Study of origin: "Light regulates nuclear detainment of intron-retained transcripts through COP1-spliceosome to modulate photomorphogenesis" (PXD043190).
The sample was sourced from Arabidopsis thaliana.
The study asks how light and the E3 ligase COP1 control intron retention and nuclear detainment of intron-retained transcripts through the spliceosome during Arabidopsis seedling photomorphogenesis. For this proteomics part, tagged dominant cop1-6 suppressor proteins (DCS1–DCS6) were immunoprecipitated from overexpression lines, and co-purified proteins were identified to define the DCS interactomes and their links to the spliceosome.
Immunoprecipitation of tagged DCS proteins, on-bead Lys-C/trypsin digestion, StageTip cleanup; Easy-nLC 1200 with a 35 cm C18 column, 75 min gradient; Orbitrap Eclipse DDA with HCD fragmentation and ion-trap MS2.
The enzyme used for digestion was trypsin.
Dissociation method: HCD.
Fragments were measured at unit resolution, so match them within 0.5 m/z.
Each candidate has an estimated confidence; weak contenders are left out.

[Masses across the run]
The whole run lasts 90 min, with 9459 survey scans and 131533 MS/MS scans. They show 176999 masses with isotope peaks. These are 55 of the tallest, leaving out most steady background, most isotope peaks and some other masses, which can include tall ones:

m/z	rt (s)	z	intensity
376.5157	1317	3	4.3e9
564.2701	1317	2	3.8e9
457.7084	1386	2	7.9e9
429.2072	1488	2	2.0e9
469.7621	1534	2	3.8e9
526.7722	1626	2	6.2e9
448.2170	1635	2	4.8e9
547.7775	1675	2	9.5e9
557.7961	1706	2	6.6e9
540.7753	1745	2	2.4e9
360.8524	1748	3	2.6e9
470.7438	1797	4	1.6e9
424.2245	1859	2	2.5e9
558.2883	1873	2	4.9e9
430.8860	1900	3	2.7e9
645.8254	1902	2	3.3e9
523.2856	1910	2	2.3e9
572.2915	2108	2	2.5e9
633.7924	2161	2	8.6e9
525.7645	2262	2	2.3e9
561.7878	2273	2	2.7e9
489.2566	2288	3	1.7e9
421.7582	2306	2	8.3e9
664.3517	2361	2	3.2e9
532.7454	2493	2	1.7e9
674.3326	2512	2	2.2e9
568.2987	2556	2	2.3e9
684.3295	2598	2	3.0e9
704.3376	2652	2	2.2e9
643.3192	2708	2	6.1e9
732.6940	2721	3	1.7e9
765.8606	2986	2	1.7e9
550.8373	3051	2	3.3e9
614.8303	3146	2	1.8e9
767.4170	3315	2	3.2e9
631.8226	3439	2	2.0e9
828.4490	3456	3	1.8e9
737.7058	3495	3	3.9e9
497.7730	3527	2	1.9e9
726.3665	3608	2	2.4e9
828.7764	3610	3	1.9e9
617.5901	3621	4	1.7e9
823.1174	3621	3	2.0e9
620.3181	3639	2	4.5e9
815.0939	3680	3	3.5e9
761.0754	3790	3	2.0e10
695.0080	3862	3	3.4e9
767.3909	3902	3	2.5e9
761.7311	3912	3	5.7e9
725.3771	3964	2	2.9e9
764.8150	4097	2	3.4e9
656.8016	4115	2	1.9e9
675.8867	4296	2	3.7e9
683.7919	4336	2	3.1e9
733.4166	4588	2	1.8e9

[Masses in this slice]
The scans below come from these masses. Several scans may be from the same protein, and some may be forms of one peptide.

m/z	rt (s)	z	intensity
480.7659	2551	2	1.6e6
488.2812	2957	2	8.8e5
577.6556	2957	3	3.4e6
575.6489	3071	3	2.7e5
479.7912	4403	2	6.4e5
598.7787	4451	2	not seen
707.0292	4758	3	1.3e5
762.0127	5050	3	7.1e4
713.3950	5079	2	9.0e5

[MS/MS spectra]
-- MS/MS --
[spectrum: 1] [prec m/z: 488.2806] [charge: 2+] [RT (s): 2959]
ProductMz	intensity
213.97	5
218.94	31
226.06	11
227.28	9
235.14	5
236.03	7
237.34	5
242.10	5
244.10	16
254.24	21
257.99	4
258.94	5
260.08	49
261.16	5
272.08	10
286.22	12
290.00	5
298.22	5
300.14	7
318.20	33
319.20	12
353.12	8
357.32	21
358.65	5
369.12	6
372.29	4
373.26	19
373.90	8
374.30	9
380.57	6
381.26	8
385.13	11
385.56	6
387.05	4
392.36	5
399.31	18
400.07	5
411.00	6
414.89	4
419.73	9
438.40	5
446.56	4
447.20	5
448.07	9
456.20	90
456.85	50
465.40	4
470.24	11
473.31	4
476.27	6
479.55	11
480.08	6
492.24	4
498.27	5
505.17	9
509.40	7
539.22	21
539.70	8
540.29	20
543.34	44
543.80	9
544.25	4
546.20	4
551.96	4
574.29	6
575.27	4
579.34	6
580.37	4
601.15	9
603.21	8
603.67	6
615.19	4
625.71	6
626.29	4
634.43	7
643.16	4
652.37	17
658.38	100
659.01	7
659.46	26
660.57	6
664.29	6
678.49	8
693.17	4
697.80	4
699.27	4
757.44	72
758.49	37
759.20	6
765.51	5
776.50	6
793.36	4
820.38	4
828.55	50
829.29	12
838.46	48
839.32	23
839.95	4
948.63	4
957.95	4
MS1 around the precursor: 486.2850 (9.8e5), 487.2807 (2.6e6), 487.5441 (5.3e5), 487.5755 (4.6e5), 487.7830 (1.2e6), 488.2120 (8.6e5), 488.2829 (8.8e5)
Best candidate: M[Oxidation]AVDGLILK (0.99)
Protein: Vacuolar protein sorting-associated protein 52 A (VPS52, Q94KD3)
Ion assignments: y2 +LK at 260.08 | y3 +I at 373.26 | y5 +GL at 543.34 | y5++ at 272.08 | y6 +D at 658.38 | y7 +V at 757.44 | y8 +A at 828.55 | b2 +M[Oxidation]A at 218.94 | b3 +V at 318.20 | b6 +DGL at 603.21 | b8 +IL at 829.29 | y2-H2O at 242.10 | b3-H2O at 300.14 | precursor-H2O++ at 479.55 | y7 isotope at 758.49

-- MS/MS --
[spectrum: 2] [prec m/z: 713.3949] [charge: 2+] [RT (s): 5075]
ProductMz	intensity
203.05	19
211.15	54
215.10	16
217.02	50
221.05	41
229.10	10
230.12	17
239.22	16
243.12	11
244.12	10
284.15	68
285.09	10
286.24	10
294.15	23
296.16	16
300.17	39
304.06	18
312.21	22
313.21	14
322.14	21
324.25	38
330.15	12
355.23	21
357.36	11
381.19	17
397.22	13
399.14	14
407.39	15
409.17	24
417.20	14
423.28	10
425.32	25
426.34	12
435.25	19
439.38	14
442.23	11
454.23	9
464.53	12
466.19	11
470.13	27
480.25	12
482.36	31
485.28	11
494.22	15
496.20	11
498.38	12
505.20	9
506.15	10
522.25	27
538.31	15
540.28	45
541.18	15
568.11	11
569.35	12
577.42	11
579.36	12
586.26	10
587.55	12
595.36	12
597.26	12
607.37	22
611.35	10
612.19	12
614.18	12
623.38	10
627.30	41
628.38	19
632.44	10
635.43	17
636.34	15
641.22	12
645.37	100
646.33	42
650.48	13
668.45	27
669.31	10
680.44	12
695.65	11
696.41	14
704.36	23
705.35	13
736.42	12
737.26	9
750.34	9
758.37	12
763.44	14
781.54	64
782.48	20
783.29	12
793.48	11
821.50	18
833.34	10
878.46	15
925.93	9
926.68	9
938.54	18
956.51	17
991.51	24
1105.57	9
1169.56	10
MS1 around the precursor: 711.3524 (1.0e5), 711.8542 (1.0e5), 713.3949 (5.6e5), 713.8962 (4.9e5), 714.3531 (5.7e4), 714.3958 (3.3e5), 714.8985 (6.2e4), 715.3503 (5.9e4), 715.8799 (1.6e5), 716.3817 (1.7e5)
Best candidate: GLLADPTLPLLTDS (0.99)
Protein: Chloroplastic import inner membrane translocase subunit HP30-2 (HP30-2, Q9FLT9)
Ion assignments: y2 +DS at 221.05 | y3 +T at 322.14 | y4 +L at 435.25 | y6 +PL at 645.37 | y7 +L at 758.37 | y9 +PT at 956.51 | b3 +GLL at 284.15 | b4 +A at 355.23 | b7 +DPT at 668.45 | b8 +L at 781.54 | b9 +P at 878.46 | b10 +L at 991.51 | y2-H2O at 203.05 | y4-H2O at 417.20 | y6-H2O at 627.30 | y9-H2O at 938.54 | b8-H2O at 763.44 | a5 at 442.23 | precursor-H2O++ at 704.36 | y6-H2O isotope at 628.38 | y6 isotope at 646.33 | b7 isotope at 669.31 | b8 isotope at 782.48

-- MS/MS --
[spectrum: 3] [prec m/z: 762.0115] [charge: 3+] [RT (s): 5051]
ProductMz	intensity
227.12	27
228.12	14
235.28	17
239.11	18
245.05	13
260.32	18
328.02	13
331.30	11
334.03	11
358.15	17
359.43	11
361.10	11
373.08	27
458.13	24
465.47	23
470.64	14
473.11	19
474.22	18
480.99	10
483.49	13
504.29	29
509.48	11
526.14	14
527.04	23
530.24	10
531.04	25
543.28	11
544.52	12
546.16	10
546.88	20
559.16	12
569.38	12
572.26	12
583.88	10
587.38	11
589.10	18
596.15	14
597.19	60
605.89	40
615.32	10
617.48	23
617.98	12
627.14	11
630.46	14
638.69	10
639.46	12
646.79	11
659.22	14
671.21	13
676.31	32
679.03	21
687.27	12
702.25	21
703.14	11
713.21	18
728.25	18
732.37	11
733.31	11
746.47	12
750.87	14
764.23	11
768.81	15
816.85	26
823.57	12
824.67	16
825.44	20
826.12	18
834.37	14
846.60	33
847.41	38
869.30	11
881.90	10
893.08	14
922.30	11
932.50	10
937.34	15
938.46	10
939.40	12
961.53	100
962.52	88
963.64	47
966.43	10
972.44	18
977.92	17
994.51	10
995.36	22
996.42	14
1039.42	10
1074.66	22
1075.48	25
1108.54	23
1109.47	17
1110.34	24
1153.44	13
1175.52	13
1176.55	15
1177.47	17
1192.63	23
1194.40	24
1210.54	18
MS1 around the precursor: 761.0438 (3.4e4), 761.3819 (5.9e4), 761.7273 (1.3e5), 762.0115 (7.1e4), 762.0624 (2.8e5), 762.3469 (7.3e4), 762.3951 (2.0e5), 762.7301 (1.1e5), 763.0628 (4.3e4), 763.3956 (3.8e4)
Best candidate: unidentified

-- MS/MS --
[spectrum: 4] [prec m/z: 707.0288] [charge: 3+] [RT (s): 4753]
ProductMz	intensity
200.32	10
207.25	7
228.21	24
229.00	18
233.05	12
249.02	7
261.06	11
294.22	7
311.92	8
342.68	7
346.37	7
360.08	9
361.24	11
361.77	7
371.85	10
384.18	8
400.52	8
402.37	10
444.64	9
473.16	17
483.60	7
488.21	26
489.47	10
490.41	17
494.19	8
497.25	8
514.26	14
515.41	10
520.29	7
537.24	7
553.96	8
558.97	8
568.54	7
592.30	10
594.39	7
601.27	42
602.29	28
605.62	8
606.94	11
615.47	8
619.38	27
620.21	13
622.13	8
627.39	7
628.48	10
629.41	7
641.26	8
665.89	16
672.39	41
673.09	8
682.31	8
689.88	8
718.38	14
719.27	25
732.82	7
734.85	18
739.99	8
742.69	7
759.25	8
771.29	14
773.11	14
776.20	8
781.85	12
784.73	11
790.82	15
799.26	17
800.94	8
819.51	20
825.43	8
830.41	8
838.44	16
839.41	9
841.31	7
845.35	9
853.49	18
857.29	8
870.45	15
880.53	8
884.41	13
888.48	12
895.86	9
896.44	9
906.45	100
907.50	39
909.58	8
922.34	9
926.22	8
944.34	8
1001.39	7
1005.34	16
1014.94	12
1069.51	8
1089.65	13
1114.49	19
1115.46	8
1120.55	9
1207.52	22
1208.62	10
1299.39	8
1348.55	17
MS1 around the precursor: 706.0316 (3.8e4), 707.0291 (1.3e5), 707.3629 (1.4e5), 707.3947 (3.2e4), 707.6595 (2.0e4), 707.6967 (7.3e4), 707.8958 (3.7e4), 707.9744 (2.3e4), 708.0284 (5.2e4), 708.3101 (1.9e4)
Best candidate: NILM[Oxidation]IPTISDVSTVEEWR (0.99)
Protein: hypothetical protein (AT9943_LOCUS5496, A0A7G2E7B3)
Ion assignments: y2 +WR at 361.24 | y4 +EE at 619.38 | y5 +V at 718.38 | y6 +T at 819.51 | y7 +S at 906.45 | y8 +V at 1005.34 | y9 +D at 1120.55 | y10 +S at 1207.52 | b2 +NI at 228.21 | b4 +LM[Oxidation] at 488.21 | b5 +I at 601.27 | b7 +PT at 799.26 | b10 +ISD at 1114.49 | y3-NH3 at 473.16 | y7-H2O at 888.48 | y4 isotope at 620.21 | y7 isotope at 907.50 | b10 isotope at 1115.46 | y10 isotope at 1208.62

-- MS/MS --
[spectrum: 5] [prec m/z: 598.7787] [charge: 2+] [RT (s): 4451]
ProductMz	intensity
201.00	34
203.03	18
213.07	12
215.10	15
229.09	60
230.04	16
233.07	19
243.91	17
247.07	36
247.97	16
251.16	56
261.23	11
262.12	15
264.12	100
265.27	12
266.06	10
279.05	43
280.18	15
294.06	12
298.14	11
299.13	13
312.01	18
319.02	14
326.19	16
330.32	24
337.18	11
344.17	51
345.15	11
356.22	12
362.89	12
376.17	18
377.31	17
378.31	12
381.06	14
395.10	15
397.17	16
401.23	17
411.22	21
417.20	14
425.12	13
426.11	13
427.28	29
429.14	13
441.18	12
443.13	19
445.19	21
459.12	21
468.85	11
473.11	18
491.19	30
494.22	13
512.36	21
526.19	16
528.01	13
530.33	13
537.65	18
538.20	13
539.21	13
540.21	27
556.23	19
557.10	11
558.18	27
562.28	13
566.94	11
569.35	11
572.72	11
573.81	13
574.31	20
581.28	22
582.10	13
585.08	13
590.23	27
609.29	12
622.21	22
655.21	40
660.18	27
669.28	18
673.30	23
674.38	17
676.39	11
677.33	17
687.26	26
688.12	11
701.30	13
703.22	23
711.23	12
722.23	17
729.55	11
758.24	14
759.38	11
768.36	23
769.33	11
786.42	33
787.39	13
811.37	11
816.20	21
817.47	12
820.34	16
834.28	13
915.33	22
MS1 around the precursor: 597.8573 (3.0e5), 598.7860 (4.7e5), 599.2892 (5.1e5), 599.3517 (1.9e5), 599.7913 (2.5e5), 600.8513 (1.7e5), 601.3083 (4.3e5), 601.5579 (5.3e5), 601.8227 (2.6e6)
Best candidate: VETIDDLFMN (0.99)
Protein: Uncharacterized protein (At5g62140, A0A654GDA3)
Ion assignments: y2 +MN at 264.12 | y3 +F at 411.22 | b2 +VE at 229.09 | b6 at 673.30 | b7 +L at 786.42 | y2-NH3 at 247.07 | b6-H2O at 655.21 | b7-H2O at 768.36 | a2 at 201.00 | b7-H2O isotope at 769.33 | b7 isotope at 787.39

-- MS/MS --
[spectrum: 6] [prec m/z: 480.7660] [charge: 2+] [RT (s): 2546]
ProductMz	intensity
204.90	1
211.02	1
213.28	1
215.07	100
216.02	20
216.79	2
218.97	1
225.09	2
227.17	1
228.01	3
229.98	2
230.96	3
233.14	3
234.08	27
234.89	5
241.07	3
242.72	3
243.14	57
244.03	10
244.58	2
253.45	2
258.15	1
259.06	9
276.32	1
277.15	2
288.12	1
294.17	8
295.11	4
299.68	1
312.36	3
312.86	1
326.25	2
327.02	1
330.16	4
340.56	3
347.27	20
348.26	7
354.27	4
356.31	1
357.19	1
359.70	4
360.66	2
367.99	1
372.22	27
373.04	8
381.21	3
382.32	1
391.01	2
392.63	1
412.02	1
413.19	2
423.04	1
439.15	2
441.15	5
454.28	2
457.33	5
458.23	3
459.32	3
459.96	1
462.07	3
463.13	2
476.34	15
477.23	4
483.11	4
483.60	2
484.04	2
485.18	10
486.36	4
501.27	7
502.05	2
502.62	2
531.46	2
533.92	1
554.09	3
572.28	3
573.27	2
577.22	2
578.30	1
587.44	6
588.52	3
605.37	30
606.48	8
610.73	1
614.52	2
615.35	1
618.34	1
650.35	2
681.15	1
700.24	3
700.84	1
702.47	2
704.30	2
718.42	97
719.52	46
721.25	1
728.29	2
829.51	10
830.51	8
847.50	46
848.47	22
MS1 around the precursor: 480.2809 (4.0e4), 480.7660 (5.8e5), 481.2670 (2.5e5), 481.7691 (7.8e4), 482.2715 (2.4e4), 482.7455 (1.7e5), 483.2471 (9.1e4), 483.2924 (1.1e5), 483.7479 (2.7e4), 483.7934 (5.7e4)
Best candidate: LEIEELSK (0.85) or LELEESLK (0.05)
Protein: Histidine--tRNA ligase, cytoplasmic (At3g02760, F4IYF8) (or a close relative)
Ion assignments (best match): y2 +SK at 234.08 | y3 +L at 347.27 | y4 +E at 476.34 | y5 +E at 605.37 | y6 +I at 718.42 | y6++ at 359.70 | y7 +E at 847.50 | b2 +LE at 243.14 | b4 +IE at 485.18 | y4-NH3 at 459.32 | y5-H2O++ at 294.17 | y7-H2O at 829.51 | b2-H2O at 225.09 | a2 at 215.07 | a4 at 457.33 | y4 isotope at 477.23 | b4 isotope at 486.36 | y5 isotope at 606.48 | y6 isotope at 719.52 | y7 isotope at 848.47

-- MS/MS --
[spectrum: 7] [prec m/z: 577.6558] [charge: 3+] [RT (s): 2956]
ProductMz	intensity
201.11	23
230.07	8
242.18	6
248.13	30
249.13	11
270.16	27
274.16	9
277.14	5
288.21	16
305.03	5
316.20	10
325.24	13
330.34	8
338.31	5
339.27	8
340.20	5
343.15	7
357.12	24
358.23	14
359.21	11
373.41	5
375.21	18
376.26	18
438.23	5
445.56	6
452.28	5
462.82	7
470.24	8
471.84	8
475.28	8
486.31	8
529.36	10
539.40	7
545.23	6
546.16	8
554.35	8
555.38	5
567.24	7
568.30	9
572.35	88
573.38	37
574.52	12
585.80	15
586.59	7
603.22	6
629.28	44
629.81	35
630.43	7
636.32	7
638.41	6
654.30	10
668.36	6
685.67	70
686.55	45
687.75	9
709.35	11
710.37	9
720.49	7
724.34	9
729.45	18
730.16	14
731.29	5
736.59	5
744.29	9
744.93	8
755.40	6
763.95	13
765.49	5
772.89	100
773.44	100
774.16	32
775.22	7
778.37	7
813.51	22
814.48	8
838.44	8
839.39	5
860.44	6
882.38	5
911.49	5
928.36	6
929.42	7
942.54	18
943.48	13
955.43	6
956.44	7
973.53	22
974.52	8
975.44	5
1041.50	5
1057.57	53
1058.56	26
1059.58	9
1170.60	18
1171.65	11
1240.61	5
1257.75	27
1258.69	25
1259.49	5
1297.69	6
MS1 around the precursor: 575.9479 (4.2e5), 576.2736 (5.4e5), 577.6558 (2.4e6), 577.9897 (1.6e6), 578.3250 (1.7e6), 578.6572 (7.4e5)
Best candidate: SVSSISIDEKLPVQTK (0.99)
Protein: hypothetical protein (AT9943_LOCUS5496, A0A7G2E7B3)
Ion assignments: y2 +TK at 248.13 | y3 +Q at 376.26 | y4 +V at 475.28 | y5 +P at 572.35 | y7 +KL at 813.51 | y8 +E at 942.54 | y8++ at 471.84 | y9 +D at 1057.57 | y9++ at 529.36 | y10 +I at 1170.60 | y10++ at 585.80 | y11 +S at 1257.75 | y11++ at 629.81 | y13++ +SI at 729.45 | y14++ +S at 772.89 | b3 +SVS at 274.16 | y2-H2O at 230.07 | y5-H2O at 554.35 | y6-NH3 at 668.36 | y14-H2O++ at 763.95 | y12++ or y6 at 685.67 | y5 isotope at 573.38 | y7 isotope at 814.48 | y8 isotope at 943.48 | y9 isotope at 1058.56 | y10 isotope at 1171.65 | y11 isotope at 1258.69

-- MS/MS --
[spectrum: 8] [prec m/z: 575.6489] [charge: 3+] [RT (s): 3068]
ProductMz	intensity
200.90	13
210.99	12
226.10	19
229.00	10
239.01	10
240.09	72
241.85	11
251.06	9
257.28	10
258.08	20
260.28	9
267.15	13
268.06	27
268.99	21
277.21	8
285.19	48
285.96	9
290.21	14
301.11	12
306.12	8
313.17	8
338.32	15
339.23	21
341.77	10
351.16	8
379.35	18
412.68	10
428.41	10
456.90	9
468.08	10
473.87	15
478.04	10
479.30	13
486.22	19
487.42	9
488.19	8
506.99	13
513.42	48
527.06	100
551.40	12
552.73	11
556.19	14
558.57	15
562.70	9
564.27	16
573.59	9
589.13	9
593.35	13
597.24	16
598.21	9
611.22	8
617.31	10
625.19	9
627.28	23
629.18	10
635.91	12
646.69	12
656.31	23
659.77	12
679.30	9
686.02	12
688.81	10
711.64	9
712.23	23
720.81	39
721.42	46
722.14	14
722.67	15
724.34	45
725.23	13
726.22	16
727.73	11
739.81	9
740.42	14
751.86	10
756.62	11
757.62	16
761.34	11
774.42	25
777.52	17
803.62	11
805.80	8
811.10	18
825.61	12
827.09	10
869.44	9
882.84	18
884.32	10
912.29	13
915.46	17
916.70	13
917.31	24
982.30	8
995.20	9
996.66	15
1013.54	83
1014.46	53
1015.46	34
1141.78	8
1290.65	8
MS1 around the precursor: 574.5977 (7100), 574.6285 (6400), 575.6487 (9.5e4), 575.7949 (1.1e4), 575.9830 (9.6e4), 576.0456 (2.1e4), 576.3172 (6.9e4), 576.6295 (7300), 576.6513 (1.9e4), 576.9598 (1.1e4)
Best candidate: NGIAVEKPIYNHVTGL (0.99)
Protein: Phosphoribulokinase, chloroplastic (At1g32060, P25697)
Ion assignments: y3 +TGL at 290.21 | y9 at 1013.54 | y10 +K at 1141.78 | y11++ +E at 635.91 | y13++ +AV at 720.81 | y14++ +I at 777.52 | b3 +NGI at 285.19 | b14+++ at 513.42 | b3-H2O at 267.15 | y9 isotope at 1014.46

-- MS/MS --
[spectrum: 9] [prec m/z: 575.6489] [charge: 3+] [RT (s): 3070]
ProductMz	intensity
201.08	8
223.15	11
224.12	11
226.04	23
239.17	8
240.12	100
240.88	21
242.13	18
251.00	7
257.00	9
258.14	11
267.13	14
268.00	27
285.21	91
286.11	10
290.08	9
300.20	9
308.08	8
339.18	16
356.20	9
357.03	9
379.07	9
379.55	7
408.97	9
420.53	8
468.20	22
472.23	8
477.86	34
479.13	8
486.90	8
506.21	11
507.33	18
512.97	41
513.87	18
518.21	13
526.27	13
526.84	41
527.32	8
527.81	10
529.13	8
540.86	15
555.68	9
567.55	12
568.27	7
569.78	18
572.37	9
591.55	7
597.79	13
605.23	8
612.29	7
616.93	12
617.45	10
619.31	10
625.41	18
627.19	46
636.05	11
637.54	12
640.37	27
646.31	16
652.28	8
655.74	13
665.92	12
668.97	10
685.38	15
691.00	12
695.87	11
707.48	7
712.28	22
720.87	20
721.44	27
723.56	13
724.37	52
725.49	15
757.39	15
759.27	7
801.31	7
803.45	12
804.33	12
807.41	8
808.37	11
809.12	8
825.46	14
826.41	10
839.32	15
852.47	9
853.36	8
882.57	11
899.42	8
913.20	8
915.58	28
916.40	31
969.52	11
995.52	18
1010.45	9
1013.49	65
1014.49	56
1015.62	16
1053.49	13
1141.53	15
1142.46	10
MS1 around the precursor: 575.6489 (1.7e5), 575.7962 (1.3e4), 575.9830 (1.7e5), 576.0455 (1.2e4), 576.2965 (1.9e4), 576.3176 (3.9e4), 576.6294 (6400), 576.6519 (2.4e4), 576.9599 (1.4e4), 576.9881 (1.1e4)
Same precursor as scan 8 and at about the same time. The peaks in common include that scan's b3, y3, y9, y10, y11++ and y13++.
Best candidate: NGIAVEKPIYNHVTGL (0.99)
Protein: Phosphoribulokinase, chloroplastic (At1g32060, P25697)
Ion assignments: y3 +TGL at 290.08 | y5 +HV at 526.27 | y6 +N at 640.37 | y7 +Y at 803.45 | y8 +I at 916.40 | y9 +P at 1013.49 | y9++ at 507.33 | y10 +K at 1141.53 | y11++ +E at 636.05 | y12++ +V at 685.38 | y13++ +A at 720.87 | b3 +NGI at 285.21 | b4 +A at 356.20 | b7 +VEK at 712.28 | b12++ at 668.97 | b3-H2O at 267.13 | precursor-H2O+++ at 569.78 | y10 isotope at 1142.46

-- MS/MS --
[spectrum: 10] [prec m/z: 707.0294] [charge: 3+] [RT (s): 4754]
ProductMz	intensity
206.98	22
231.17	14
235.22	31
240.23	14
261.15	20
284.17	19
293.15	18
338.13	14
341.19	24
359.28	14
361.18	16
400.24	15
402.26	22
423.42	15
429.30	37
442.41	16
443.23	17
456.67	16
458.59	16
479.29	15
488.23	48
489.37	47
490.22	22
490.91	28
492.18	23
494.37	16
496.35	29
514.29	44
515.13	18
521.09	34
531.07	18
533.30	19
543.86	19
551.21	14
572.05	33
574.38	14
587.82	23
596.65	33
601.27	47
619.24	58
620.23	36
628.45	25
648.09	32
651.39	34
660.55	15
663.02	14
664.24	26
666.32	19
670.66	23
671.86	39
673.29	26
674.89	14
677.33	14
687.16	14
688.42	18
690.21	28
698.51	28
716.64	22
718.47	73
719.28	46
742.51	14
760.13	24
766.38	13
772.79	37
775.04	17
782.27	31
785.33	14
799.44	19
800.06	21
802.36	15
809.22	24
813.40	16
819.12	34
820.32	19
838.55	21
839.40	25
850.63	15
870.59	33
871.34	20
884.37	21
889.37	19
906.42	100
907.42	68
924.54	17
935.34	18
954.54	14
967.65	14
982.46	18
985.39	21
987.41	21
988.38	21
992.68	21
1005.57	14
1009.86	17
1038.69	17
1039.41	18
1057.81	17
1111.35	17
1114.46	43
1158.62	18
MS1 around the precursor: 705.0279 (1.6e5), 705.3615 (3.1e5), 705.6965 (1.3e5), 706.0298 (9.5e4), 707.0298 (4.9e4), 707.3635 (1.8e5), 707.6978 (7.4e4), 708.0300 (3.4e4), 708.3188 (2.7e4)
The same precursor as scan 4 and at about the same time. Shared peaks include scan 4's b7, b10, y2, y4, y5, y6, y7 and y8.
Best candidate: NILM[Oxidation]IPTISDVSTVEEWR (0.99)
Protein: hypothetical protein (AT9943_LOCUS5496, A0A7G2E7B3)
Ion assignments: y2 +WR at 361.18 | y4 +EE at 619.24 | y5 +V at 718.47 | y6 +T at 819.12 | y7 +S at 906.42 | y8 +V at 1005.57 | y13++ at 760.13 | b3 +NIL at 341.19 | b4 +M[Oxidation] at 488.23 | b5 +I at 601.27 | b7 +PT at 799.44 | b10 +ISD at 1114.46 | y6-NH3 at 802.36 | y6 isotope at 820.32 | y7 isotope at 907.42

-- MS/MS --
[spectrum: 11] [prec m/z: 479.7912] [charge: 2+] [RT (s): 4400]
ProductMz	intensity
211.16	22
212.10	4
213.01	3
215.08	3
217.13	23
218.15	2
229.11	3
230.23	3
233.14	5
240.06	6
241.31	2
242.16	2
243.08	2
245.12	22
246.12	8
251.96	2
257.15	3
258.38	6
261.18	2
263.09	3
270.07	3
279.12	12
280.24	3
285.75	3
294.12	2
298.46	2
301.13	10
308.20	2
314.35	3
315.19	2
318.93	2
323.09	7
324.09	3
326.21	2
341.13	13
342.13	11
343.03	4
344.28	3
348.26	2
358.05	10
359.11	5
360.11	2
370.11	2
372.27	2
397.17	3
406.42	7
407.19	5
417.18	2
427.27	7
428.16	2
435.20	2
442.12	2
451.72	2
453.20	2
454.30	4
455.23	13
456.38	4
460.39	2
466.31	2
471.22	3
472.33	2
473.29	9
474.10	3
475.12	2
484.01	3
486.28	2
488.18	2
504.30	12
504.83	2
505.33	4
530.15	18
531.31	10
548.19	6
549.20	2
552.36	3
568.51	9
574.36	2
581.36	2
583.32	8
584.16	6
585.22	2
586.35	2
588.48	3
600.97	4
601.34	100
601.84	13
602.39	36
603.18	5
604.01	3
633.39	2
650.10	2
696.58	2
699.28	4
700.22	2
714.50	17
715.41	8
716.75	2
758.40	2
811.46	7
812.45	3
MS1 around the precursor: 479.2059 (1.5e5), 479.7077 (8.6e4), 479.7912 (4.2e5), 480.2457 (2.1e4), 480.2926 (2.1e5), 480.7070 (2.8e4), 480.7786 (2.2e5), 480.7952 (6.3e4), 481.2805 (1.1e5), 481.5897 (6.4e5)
Best candidate: FPLPPFLK (0.99)
Protein: Uncharacterized protein (At5g62140, A0A654GDA3)
Ion assignments: y4 at 504.30 | y5 +P at 601.34 | y5++ at 301.13 | y6 +L at 714.50 | y7 +P at 811.46 | b2 +FP at 245.12 | b4 +LP at 455.23 | b5 +P at 552.36 | b6 +F at 699.28 | y5-H2O at 583.32 | b3-NH3 at 341.13 | a2 at 217.13 | b3 or y6++ at 358.05 | b4 isotope at 456.38 | y6 isotope at 715.41

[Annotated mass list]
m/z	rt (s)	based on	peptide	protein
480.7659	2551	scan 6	LEIEELSK	At3g02760 (or a close relative)
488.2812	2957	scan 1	M[Oxidation]AVDGLILK	VPS52
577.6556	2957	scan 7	SVSSISIDEKLPVQTK	hypothetical protein (A0A7G2E7B3)
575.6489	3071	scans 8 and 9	NGIAVEKPIYNHVTGL	At1g32060
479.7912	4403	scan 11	FPLPPFLK	Uncharacterized protein (A0A654GDA3)
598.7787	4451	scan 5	VETIDDLFMN	Uncharacterized protein (A0A654GDA3)
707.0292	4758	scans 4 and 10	NILM[Oxidation]IPTISDVSTVEEWR	hypothetical protein (A0A7G2E7B3)
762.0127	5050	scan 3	unassigned	-
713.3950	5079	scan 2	GLLADPTLPLLTDS	HP30-2

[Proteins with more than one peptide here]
- Scans 4, 7 and 10: 2 peptides of hypothetical protein (AT9943_LOCUS5496, A0A7G2E7B3). These scans cover residues 714-729 and 759-776 of its 1043 residues.
- Scans 5 and 11: 2 peptides of Uncharacterized protein (At5g62140, A0A654GDA3). These scans cover residues 123-130 and 208-217 of its 241 residues.